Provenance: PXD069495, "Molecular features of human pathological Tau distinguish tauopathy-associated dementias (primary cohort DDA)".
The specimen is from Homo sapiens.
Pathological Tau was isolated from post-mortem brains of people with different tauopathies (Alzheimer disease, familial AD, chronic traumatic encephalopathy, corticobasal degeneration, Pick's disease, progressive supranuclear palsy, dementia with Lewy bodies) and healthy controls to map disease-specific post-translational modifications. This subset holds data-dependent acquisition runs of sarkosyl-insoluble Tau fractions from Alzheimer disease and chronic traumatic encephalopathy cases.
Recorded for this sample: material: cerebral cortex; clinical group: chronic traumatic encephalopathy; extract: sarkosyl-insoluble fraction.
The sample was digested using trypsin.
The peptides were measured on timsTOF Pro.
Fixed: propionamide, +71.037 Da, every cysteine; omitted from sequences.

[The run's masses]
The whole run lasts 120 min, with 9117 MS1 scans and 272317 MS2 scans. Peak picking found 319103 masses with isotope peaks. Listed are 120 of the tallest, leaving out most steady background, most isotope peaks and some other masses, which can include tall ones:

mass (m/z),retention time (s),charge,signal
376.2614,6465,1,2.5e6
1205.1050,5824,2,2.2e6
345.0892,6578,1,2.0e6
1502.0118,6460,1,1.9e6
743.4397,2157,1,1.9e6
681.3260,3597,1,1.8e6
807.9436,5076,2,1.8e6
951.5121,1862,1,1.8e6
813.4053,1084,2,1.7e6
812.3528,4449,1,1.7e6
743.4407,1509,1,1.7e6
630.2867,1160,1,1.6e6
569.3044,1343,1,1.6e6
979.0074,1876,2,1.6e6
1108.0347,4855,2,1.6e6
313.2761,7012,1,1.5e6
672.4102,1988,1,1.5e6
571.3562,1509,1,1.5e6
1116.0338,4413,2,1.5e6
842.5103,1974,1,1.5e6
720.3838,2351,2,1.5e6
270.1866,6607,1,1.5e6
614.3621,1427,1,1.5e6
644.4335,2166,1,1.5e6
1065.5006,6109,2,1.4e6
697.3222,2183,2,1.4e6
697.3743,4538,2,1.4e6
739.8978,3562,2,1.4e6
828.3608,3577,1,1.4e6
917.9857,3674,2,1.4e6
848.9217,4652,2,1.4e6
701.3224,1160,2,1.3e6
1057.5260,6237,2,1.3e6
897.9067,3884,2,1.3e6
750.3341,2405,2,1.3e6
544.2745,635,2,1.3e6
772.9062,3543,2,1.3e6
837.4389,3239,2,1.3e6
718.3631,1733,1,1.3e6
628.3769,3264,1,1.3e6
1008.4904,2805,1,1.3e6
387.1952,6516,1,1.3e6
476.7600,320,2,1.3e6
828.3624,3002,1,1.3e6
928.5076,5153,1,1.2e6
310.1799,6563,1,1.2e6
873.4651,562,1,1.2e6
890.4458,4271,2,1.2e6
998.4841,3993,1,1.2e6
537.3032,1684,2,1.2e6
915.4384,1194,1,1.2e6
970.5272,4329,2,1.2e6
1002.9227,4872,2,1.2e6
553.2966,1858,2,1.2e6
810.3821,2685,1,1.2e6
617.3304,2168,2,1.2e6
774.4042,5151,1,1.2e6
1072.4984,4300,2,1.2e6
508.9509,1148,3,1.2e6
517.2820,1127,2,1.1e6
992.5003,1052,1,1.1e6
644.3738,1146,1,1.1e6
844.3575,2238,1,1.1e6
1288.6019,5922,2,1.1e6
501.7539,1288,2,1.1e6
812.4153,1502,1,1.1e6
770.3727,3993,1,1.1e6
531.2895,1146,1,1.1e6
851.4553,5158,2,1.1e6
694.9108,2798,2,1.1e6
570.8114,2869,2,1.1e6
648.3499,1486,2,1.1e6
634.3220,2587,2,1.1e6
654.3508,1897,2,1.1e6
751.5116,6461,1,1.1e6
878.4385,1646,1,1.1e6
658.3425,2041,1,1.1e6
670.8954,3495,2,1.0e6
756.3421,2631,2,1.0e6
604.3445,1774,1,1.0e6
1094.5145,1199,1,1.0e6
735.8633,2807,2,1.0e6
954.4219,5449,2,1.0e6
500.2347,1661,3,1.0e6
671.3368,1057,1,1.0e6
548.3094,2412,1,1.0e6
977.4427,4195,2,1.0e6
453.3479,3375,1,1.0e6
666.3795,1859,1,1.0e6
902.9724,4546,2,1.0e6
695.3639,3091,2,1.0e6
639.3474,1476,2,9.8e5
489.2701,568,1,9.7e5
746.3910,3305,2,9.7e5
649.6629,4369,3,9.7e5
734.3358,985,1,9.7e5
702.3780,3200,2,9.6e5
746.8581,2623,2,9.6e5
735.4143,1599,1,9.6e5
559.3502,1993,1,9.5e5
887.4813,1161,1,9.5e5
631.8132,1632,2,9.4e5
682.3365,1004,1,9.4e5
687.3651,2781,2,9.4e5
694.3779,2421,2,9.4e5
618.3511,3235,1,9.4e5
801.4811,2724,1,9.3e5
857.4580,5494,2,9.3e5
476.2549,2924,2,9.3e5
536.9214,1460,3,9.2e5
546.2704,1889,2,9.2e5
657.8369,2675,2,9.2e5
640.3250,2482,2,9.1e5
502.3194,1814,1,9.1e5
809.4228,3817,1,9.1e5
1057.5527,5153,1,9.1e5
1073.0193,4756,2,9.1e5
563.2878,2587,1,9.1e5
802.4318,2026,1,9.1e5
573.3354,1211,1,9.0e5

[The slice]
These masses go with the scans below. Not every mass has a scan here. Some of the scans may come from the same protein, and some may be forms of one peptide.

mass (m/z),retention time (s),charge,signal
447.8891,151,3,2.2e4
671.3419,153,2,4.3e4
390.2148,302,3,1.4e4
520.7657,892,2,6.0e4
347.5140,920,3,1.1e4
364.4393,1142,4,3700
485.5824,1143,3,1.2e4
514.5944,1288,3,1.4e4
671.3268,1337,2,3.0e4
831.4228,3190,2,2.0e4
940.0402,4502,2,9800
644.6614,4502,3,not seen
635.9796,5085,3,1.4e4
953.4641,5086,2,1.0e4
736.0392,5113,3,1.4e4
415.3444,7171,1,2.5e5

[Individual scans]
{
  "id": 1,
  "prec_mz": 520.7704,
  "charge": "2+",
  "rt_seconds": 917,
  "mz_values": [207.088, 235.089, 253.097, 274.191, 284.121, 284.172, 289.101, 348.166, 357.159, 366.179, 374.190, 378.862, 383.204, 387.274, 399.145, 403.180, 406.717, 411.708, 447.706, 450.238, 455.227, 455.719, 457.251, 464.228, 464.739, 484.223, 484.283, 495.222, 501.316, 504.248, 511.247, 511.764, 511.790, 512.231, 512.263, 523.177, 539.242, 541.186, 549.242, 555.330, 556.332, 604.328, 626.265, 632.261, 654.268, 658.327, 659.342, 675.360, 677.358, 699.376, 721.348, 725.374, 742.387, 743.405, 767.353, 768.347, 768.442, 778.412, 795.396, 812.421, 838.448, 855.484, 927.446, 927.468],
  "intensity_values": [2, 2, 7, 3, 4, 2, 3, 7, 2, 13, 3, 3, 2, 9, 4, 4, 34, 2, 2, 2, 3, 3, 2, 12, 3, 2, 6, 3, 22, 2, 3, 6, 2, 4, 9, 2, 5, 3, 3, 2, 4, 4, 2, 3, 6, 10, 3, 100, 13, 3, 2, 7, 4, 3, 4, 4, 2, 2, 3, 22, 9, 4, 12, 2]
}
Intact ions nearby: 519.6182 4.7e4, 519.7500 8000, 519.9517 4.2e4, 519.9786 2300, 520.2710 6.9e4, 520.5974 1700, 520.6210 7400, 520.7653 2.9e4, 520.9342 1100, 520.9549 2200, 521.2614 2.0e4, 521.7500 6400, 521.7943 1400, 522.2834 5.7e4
Matched peaks: 274.19 is y2+, 387.27 is y3+, 501.32 is y4+, 675.36 is y5+, 812.42 is y6+, 406.72 is y6++, 927.45 is y7+, 464.23 is y7++, 366.18 is b3+, 654.27 is b5+, 767.35 is b6+, 484.28 is y4-NH3+, 795.40 is y6-NH3+, 455.23 is y7-H2O++, 455.72 is y7-NH3++, 348.17 is b3-H2O+, 511.76 is p-H2O++, 512.26 is p-NH3++, 539.24 is internal-HCNI, 541.19 is internal-DHCN
First choice: LDHCNIVR
Reliability: secure

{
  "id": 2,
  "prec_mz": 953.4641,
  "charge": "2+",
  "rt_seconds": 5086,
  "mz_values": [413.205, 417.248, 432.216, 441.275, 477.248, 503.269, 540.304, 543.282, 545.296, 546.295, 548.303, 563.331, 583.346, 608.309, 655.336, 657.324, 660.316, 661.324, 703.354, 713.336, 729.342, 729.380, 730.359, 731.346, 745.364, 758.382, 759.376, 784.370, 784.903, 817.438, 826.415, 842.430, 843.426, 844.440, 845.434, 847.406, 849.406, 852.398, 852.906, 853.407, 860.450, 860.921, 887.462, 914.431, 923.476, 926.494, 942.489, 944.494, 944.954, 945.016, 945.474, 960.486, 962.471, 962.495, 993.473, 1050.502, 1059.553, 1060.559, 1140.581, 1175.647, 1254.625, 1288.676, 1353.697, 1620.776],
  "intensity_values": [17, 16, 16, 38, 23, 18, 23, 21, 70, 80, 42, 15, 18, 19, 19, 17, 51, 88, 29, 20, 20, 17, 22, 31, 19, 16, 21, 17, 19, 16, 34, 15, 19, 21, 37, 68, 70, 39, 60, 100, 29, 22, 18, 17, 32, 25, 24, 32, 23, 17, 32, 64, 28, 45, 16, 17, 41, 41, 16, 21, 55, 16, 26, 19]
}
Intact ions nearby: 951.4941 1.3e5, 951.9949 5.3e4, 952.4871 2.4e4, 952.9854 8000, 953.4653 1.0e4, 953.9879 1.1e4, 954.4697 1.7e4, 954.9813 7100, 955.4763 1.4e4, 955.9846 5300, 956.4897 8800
Matched peaks: 417.25 is y3+, 826.42 is y6+, 1050.50 is y8+, 853.41 is y14++, 540.30 is b5+, 993.47 is b9+, 661.32 is y5-H2O+, 944.95 is p-NH3++
First choice: LSPLEACAHSFFDELR
Reliability: probable

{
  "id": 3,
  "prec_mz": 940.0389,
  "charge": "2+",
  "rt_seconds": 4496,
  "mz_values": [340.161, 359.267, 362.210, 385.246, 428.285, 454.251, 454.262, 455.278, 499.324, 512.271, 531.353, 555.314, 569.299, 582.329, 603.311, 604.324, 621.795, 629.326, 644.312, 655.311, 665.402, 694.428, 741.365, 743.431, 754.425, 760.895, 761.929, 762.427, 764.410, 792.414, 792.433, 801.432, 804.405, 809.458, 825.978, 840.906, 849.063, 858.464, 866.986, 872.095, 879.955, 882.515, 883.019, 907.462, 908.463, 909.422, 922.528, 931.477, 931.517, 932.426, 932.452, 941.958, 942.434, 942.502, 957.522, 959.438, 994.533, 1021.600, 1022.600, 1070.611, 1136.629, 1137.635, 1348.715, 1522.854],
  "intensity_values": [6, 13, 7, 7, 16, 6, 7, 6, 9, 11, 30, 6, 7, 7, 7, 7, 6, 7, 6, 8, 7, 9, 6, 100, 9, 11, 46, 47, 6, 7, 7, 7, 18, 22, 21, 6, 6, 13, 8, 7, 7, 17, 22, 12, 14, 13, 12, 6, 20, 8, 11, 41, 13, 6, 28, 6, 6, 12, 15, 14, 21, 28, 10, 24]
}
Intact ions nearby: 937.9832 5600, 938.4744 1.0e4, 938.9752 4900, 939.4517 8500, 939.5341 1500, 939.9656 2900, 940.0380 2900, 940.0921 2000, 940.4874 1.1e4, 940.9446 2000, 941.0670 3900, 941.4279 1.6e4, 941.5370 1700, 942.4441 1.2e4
Matched peaks: 359.27 is y3+, 531.35 is y5+, 743.43 is y7+, 858.46 is y8+, 957.52 is y9+, 1070.61 is y10+, 1522.85 is y14+, 761.93 is y14++, 825.98 is y15++, 882.52 is y16++, 454.26 is b4+, 582.33 is b5+, 809.46 is b7+, 922.53 is b8+, 1021.60 is b9+, 1136.63 is b10+, 1348.72 is b12+, 760.90 is b14++, 866.99 is b16++, 792.43 is b7-NH3+, 801.43 is b15-H2O++, 931.52 is p-NH3++, 340.16 is internal-PQN, 385.25 is internal-TAVL, 665.40 is internal-PQNLLV, 762.43 is y14++ 13C, 883.02 is y16++ 13C, 1022.60 is b9+ 13C, 1137.64 is b10+ 13C
First choice: DIKPQNLLVDPDTAVLK
Reliability: secure

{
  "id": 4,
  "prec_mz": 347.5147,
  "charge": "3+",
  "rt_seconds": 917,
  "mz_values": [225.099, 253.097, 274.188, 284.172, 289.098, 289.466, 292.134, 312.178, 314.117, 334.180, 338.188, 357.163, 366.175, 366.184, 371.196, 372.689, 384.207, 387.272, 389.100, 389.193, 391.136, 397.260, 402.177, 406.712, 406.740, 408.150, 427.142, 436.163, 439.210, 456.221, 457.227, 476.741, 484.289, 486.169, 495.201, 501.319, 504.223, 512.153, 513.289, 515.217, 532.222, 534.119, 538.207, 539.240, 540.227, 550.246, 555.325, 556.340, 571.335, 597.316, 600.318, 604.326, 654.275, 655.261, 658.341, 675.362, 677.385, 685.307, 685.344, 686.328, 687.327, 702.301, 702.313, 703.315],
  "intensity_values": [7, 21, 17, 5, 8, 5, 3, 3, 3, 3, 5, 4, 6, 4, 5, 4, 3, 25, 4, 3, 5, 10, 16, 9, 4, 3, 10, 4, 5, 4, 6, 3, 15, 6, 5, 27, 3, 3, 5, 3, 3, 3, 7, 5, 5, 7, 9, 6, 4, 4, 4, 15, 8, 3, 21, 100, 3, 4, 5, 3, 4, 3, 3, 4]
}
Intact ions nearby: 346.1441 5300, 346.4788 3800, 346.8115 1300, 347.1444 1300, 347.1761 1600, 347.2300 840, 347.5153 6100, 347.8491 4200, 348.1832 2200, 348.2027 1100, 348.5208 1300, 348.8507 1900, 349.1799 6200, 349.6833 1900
Same neutral mass as scan 1, at another charge and at about the same time. Recurring here: scan 1's b3+, b5+, y2+, y3+, y4+, y5+ and y6++.
Matched peaks: 274.19 is y2+, 387.27 is y3+, 501.32 is y4+, 675.36 is y5+, 338.19 is y5++, 406.71 is y6++, 366.18 is b3+, 540.23 is b4+, 654.28 is b5+, 484.29 is y4-NH3+, 658.34 is y5-NH3+, 289.10 is internal-CN, 427.14 is internal-DHC, 539.24 is internal-HCNI
First choice: LDHCNIVR
Reliability: secure

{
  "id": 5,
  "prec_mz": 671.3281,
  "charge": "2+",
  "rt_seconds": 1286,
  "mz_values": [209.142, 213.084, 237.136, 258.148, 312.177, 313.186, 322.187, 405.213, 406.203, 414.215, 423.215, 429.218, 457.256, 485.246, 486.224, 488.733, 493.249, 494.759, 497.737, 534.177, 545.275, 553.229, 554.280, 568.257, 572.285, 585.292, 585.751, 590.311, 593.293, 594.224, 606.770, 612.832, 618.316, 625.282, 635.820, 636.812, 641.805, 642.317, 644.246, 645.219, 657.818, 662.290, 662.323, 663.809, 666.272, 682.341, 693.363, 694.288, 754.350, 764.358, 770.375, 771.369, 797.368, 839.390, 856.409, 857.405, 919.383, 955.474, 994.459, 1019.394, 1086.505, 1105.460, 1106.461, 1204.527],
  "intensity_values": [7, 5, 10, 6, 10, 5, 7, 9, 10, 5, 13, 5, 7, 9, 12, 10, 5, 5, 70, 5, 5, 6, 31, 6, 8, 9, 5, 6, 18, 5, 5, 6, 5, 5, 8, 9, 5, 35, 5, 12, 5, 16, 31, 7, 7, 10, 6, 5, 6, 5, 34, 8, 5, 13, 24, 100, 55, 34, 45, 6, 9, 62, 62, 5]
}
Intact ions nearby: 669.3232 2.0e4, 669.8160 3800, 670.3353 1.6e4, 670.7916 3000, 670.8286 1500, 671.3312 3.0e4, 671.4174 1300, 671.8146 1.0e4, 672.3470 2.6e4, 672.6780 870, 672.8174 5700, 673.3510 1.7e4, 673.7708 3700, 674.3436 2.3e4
Matched peaks: 312.18 is y2+, 486.22 is y3+, 585.29 is y4+, 642.32 is y5+, 770.38 is y6+, 857.41 is y7+, 994.46 is y8+, 497.74 is y8++, 554.28 is y9++, 635.82 is y10++, 485.25 is b4+, 572.29 is b5+, 568.26 is y4-NH3+, 625.28 is y5-NH3+, 488.73 is y8-H2O++, 545.28 is y9-H2O++, 682.34 is b6-H2O+, 457.26 is a4+, 662.32 is p-H2O++, 414.22 is internal-YIH
First choice: AYIHSQGVCHR
Reliability: secure

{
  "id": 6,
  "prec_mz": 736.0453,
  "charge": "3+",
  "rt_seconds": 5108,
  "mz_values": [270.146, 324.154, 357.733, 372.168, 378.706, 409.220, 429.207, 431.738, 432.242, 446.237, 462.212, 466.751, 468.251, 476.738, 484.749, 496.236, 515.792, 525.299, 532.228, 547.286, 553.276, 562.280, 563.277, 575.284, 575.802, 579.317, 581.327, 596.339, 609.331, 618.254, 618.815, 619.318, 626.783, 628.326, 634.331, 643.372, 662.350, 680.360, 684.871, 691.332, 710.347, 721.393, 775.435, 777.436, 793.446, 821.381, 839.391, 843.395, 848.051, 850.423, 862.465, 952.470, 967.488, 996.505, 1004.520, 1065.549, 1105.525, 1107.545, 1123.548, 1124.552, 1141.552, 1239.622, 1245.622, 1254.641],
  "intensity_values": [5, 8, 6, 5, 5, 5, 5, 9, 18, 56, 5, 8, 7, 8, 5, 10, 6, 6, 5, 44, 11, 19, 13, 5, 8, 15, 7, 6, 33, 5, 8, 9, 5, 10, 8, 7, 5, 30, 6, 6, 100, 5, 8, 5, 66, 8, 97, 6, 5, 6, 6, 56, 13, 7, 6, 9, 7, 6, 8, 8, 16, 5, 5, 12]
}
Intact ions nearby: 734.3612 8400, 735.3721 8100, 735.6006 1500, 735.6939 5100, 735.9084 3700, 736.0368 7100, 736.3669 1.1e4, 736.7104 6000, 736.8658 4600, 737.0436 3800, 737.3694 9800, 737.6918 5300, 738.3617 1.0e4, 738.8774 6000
Matched peaks: 446.24 is y4+, 547.29 is y5+, 710.35 is y6+, 839.39 is y7+, 952.47 is y8+, 476.74 is y8++, 1065.55 is y9+, 1239.62 is y11+, 1004.52 is y18++, 496.24 is b5+, 609.33 is b6+, 680.36 is b7+, 793.45 is b8+, 967.49 is b9+, 1141.55 is b11+, 1254.64 is b12+, 429.21 is y4-NH3+, 821.38 is y7-H2O+, 662.35 is b7-H2O+, 775.44 is b8-H2O+, 1123.55 is b11-H2O+, 581.33 is a6+, 324.15 is internal-PPE, 579.32 is internal-PPEAIA, 1124.55 is b11-H2O+ 13C
First choice: TPPEAIALCSSLLEYTPSSR
Reliability: secure

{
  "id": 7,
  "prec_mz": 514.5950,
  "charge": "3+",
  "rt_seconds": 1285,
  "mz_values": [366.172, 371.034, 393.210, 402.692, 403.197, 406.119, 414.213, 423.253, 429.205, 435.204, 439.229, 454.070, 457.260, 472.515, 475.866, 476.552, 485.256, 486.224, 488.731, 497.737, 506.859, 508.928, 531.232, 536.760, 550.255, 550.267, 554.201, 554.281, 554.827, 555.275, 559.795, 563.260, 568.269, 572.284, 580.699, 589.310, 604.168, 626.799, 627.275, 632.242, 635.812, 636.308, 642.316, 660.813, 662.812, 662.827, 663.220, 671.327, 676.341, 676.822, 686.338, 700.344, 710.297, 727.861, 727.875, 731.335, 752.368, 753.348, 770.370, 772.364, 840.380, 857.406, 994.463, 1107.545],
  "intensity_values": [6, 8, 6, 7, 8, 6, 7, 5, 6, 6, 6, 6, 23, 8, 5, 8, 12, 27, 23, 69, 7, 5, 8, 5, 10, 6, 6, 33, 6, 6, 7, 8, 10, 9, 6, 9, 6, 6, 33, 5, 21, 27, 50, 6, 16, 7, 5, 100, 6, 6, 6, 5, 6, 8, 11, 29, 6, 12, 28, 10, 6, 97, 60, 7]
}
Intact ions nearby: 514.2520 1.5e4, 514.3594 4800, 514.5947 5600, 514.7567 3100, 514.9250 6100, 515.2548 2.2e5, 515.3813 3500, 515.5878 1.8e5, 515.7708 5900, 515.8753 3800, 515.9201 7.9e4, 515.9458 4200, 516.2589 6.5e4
Relative to scan 5, the neutral mass is about 200.12 Da heavier. Recurring here: scan 5's y3+, y5+, y6+, y7+, y8+, y8++, y9++ and y10++.
Matched peaks: 486.22 is y3+, 642.32 is y5+, 770.37 is y6+, 857.41 is y7+, 429.21 is y7++, 994.46 is y8+, 497.74 is y8++, 1107.55 is y9+, 554.28 is y9++, 635.81 is y10++, 671.33 is y11++, 727.88 is y12++, 568.27 is y4-NH3+, 753.35 is y6-NH3+, 840.38 is y7-NH3+, 488.73 is y8-H2O++, 626.80 is y10-H2O++, 662.81 is y11-NH3++, 414.21 is internal-YIH, 636.31 is y10++ 13C
First choice: SLAYIHSQGVCHR
Reliability: secure

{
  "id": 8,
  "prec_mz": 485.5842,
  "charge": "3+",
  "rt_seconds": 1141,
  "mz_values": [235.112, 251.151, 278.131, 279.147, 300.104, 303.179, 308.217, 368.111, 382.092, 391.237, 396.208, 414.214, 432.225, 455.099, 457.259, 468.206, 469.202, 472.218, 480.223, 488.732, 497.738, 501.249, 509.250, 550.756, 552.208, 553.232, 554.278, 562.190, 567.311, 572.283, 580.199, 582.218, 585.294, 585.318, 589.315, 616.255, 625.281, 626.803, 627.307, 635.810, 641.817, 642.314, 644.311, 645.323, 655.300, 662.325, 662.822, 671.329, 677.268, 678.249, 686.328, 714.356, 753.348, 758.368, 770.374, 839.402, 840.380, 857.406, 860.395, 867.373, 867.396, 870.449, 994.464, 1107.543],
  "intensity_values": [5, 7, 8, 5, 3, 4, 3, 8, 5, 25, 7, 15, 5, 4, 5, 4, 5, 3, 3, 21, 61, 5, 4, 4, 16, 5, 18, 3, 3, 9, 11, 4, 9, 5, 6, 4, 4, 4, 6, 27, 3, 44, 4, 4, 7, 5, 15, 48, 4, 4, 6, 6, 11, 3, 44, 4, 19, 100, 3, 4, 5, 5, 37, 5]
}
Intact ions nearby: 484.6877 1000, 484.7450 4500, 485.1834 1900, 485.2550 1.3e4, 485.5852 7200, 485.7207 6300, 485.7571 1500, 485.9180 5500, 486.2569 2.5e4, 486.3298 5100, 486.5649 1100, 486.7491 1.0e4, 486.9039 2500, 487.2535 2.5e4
Against scan 7, the neutral mass is about 87.03 Da lighter. Shared peaks include scan 7's y6+, y7+, y8+, y8++, y9+, y9++, y10++ and y11++.
Matched peaks: 585.29 is y4+, 642.31 is y5+, 770.37 is y6+, 857.41 is y7+, 994.46 is y8+, 497.74 is y8++, 1107.54 is y9+, 554.28 is y9++, 635.81 is y10++, 671.33 is y11++, 870.45 is b8+, 572.28 is b10++, 469.20 is y3-NH3+, 753.35 is y6-NH3+, 839.40 is y7-H2O+, 840.38 is y7-NH3+, 488.73 is y8-H2O++, 626.80 is y10-H2O++, 662.33 is y11-H2O++, 662.82 is y11-NH3++, 251.15 is internal-IH, 414.21 is internal-YIH, 468.21 is internal-GVCH, 501.25 is internal-YIHS, 627.31 is y10-H2O++ 13C
First choice: LAYIHSQGVCHR
Reliability: secure

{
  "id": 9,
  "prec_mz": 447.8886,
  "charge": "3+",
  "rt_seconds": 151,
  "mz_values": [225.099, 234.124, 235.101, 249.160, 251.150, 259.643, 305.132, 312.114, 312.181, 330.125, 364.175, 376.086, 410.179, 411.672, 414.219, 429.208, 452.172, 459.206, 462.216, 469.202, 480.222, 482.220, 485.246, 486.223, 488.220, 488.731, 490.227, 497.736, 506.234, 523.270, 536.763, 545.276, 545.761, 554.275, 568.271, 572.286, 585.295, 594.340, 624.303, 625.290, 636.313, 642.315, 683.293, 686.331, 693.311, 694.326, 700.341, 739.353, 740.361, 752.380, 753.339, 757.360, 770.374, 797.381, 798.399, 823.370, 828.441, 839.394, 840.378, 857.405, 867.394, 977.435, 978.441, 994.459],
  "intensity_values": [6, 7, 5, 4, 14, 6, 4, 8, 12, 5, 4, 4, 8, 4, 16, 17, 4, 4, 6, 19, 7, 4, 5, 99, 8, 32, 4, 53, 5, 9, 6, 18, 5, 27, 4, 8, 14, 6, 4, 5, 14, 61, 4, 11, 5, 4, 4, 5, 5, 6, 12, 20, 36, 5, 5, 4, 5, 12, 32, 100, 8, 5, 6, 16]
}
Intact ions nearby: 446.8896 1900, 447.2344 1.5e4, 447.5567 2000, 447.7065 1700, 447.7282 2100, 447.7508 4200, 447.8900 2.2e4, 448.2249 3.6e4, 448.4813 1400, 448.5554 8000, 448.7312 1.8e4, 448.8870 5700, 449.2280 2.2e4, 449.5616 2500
The same neutral mass as scan 5, at another charge, but 19 min earlier. Shared peaks include that scan's y3+, y4+, y5+, y6+, y7+, y8+, y8++ and y9++.
Matched peaks: 312.18 is y2+, 486.22 is y3+, 585.30 is y4+, 642.32 is y5+, 770.37 is y6+, 857.41 is y7+, 429.21 is y7++, 994.46 is y8+, 497.74 is y8++, 554.28 is y9++, 485.25 is b4+, 572.29 is b5+, 700.34 is b6+, 757.36 is b7+, 469.20 is y3-NH3+, 235.10 is y3-NH3++, 568.27 is y4-NH3+, 625.29 is y5-NH3+, 753.34 is y6-NH3+, 840.38 is y7-NH3+, 977.44 is y8-NH3+, 488.73 is y8-H2O++, 545.28 is y9-H2O++, 545.76 is y9-NH3++, 234.12 is b4-H2O++, 739.35 is b7-H2O+, 839.39 is b8-NH3+, 225.10 is internal-HS, 251.15 is internal-IH, 312.11 is internal-CH, 410.18 is internal-HSQG, 459.21 is internal-QGVC, 978.44 is y8-NH3+ 13C
First choice: AYIHSQGVCHR
Reliability: secure

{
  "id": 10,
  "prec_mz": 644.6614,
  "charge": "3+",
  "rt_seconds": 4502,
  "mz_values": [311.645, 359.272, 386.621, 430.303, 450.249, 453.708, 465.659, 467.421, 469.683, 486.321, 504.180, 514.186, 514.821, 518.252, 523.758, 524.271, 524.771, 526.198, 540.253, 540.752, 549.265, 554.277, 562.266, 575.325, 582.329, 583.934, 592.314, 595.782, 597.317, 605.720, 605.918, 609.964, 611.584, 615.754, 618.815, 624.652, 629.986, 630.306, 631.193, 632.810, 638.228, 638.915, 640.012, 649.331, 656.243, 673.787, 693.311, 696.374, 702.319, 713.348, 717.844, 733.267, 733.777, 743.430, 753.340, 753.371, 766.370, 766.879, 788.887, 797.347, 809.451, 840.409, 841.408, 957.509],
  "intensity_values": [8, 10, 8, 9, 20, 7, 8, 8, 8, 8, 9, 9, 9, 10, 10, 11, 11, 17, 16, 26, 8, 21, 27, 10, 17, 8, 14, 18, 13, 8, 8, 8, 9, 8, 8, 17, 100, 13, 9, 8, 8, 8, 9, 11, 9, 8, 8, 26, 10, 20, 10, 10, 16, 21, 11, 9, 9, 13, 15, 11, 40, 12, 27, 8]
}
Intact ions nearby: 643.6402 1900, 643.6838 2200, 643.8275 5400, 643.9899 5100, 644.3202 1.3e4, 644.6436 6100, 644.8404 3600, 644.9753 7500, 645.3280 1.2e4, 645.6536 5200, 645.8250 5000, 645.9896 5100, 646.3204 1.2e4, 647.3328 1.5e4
Matched peaks: 359.27 is y3+, 430.30 is y4+, 743.43 is y7+, 562.27 is y10++, 618.82 is y11++, 582.33 is b5+, 696.37 is b6+, 809.45 is b7+
First choice: DIKPQNLLVDPDTAVLK with an iron(III) ion in place of three protons (+52.911 Da) (unlocalised)
Reliability: uncertain

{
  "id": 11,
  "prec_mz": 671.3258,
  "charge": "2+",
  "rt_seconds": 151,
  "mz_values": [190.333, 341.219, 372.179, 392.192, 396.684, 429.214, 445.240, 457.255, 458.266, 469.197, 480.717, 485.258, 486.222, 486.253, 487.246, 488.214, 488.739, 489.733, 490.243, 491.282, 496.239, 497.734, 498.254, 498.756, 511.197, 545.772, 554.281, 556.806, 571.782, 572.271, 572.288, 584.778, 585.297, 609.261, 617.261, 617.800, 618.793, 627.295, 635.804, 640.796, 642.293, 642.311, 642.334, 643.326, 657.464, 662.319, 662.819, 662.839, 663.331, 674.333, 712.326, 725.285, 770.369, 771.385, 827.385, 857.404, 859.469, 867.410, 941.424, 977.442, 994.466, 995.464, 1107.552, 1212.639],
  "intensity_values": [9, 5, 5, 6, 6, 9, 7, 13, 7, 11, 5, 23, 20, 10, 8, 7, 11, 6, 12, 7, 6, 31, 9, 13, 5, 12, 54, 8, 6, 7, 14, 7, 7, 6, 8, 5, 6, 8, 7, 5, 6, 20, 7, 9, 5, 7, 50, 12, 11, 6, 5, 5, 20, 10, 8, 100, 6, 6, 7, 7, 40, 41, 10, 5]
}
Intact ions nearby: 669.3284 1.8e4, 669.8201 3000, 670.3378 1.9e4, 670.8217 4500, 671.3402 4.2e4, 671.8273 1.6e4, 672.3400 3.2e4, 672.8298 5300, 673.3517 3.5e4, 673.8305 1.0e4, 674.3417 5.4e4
The same precursor as scan 5, but 19 min earlier. The peaks in common include scan 5's y3+, y4+, y5+, y6+, y7+, y8+, y8++ and y9++.
Matched peaks: 486.22 is y3+, 585.30 is y4+, 642.31 is y5+, 770.37 is y6+, 857.40 is y7+, 429.21 is y7++, 994.47 is y8+, 497.73 is y8++, 1107.55 is y9+, 554.28 is y9++, 635.80 is y10++, 485.26 is b4+, 572.29 is b5+, 469.20 is y3-NH3+, 977.44 is y8-NH3+, 488.74 is y8-H2O++, 545.77 is y9-NH3++, 627.30 is y10-NH3++, 457.26 is a4+, 662.32 is p-H2O++, 662.82 is p-NH3++, 995.46 is y8+ 13C
First choice: AYIHSQGVCHR
Reliability: secure

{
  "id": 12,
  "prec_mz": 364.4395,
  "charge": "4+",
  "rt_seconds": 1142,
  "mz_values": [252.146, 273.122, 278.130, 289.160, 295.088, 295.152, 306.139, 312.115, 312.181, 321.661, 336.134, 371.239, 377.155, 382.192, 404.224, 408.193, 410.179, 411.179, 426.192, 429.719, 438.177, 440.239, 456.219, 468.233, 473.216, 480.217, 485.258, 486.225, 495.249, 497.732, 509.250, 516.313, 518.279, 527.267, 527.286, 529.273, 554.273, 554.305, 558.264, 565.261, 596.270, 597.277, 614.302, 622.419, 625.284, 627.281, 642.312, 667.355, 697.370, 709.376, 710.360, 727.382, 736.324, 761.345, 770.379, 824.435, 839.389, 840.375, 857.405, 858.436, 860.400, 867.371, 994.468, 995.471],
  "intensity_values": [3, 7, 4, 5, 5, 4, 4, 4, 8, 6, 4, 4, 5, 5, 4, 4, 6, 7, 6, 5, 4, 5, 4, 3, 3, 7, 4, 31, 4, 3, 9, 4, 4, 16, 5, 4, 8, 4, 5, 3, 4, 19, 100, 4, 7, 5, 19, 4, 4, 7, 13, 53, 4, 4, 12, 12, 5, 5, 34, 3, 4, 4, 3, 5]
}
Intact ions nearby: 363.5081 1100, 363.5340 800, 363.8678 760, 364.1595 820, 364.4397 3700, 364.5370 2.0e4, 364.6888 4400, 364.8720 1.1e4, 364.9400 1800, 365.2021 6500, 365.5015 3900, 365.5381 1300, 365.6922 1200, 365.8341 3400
The same neutral mass as scan 8, in a different charge state and at about the same time. The peaks in common include that scan's y5+, y6+, y7+, y8+, y8++ and y9++.
Matched peaks: 312.18 is y2+, 486.23 is y3+, 642.31 is y5+, 321.66 is y5++, 770.38 is y6+, 857.41 is y7+, 994.47 is y8+, 497.73 is y8++, 554.27 is y9++, 485.26 is b9++, 295.15 is y2-NH3+, 625.28 is y5-NH3+, 839.39 is y7-H2O+, 840.38 is y7-NH3+, 667.36 is b6-H2O+, 273.12 is internal-SQG, 410.18 is internal-HSQG, 411.18 is internal-VCH
First choice: LAYIHSQGVCHR
Reliability: secure

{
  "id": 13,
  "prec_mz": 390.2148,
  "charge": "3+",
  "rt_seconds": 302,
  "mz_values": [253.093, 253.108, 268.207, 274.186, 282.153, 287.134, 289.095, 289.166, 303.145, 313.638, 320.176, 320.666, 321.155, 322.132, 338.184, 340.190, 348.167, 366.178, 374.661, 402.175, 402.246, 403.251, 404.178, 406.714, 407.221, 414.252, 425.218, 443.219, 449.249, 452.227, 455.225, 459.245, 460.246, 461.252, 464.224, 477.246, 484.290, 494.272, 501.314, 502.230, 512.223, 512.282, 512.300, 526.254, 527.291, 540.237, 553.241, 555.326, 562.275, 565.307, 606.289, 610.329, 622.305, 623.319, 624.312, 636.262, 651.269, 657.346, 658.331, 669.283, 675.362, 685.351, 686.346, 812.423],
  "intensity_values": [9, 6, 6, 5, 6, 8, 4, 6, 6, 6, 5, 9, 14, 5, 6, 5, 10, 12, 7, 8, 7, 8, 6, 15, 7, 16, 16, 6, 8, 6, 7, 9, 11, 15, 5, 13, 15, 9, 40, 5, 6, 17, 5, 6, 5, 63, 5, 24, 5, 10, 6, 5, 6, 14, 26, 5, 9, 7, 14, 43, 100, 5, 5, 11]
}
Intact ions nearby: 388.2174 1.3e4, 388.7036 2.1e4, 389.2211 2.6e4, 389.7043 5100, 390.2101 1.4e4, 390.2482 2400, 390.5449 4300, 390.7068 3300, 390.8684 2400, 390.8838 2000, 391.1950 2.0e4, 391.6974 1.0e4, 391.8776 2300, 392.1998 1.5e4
Against scan 1, this peptide measures about 128.10 Da heavier. Shared peaks include that scan's y2+, y4+, y5+, y6+, y6++ and y7++. Shifted by that mass: scan 1's b3+ to 494.27 (b4+ here).
Matched peaks: 274.19 is y2+, 501.31 is y4+, 675.36 is y5+, 338.18 is y5++, 812.42 is y6+, 406.71 is y6++, 464.22 is y7++, 494.27 is b4+, 484.29 is y4-NH3+, 658.33 is y5-NH3+, 455.23 is y7-H2O++, 340.19 is b3-NH3+, 477.25 is b4-NH3+, 366.18 is internal-LDH
First choice: KLDHCNIVR
Reliability: secure

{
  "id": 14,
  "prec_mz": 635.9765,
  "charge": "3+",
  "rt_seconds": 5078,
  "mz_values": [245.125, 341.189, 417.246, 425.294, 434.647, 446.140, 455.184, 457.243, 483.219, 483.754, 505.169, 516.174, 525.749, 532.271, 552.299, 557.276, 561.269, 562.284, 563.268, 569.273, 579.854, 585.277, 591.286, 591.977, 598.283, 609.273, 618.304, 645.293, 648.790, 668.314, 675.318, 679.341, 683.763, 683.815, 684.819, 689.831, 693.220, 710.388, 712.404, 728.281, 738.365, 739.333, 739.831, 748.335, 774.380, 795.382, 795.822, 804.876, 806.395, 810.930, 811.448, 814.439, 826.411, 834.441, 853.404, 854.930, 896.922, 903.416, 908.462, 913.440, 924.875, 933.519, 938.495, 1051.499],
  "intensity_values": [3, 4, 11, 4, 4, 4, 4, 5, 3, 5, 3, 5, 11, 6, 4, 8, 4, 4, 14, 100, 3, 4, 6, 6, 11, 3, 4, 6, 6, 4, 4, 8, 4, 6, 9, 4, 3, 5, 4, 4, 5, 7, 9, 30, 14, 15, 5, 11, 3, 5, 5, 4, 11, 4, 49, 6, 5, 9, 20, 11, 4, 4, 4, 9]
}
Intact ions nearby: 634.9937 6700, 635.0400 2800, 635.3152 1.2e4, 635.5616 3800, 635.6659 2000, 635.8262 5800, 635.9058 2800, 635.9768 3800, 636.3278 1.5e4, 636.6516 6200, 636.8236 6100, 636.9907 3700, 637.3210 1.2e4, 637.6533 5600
Same neutral mass as scan 2, in a different charge state and at about the same time. Shared peaks include scan 2's y3+, y6+ and y14++.
Matched peaks: 417.25 is y3+, 532.27 is y4+, 679.34 is y5+, 826.41 is y6+, 913.44 is y7+, 525.75 is y8++, 561.27 is y9++, 683.82 is y11++, 748.34 is y12++, 804.88 is y13++, 853.40 is y14++, 569.27 is y14+++, 896.92 is y15++, 598.28 is y15+++, 739.33 is y12-H2O++, 739.83 is y12-NH3++
First choice: LSPLEACAHSFFDELR
Reliability: secure

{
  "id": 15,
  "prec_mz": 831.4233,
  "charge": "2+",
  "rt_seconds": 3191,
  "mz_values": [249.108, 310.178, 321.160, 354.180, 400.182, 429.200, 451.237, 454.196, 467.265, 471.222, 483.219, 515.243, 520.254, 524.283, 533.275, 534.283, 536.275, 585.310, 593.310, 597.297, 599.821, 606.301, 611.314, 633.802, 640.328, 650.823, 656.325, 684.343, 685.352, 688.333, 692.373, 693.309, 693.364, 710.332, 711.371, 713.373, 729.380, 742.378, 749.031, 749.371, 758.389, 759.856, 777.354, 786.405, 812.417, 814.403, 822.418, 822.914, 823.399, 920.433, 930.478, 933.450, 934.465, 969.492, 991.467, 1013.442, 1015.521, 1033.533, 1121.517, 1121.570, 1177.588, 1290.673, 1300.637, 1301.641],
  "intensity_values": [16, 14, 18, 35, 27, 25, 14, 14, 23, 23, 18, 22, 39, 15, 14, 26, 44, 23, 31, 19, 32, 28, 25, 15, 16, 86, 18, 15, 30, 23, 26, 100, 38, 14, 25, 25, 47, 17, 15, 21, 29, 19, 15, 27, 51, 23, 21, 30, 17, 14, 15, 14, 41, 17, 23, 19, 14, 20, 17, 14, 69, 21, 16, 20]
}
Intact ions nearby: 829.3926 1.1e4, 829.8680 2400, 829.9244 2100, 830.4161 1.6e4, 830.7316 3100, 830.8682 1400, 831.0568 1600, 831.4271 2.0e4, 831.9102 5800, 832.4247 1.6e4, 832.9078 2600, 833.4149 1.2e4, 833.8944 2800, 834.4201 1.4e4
Matched peaks: 249.11 is y2+, 933.45 is y9+, 515.24 is b6+, 729.38 is b8+, 1300.64 is b14+, 711.37 is b8-H2O+, 812.42 is b9-H2O+, 1301.64 is b14+ 13C
First choice: SPAGTTTLTPSSQALTE
Reliability: favoured

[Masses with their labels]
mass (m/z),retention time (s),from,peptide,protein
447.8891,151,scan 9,AYIHSQGVCHR,GSK3A
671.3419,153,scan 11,AYIHSQGVCHR,GSK3A
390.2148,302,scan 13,KLDHCNIVR,GSK3A (or a close relative)
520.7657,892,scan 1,LDHCNIVR,GSK3A (or a close relative)
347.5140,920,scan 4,LDHCNIVR,GSK3A (or a close relative)
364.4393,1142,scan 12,LAYIHSQGVCHR,GSK3A
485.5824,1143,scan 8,LAYIHSQGVCHR,GSK3A
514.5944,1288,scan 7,SLAYIHSQGVCHR,GSK3A
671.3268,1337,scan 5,AYIHSQGVCHR,GSK3A
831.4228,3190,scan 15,SPAGTTTLTPSSQALTE (uncertain),"GSK3A, if the peptide is right"
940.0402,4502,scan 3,DIKPQNLLVDPDTAVLK,GSK3A
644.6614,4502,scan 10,"DIKPQNLLVDPDTAVLK and an iron(III) ion in place of three protons (+52.911 Da), position not fixed by the fragments (only a guess)","GSK3A, if the peptide is right"
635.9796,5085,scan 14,LSPLEACAHSFFDELR,GSK3A
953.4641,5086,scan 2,LSPLEACAHSFFDELR,GSK3A
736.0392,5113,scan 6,TPPEAIALCSSLLEYTPSSR,GSK3A
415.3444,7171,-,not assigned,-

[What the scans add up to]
- Scans 1, 2, 3, 4, 5, 6, 7, 8, 9, 11, 12, 13 and 14: 8 peptides of Glycogen synthase kinase-3 alpha (GSK3A, P49840). These scans cover residues 166-174, 231-260 and 372-407 of its 483 residues. 2 of the peptides could also come from a close relative. Scans 10 and 15 may belong here too.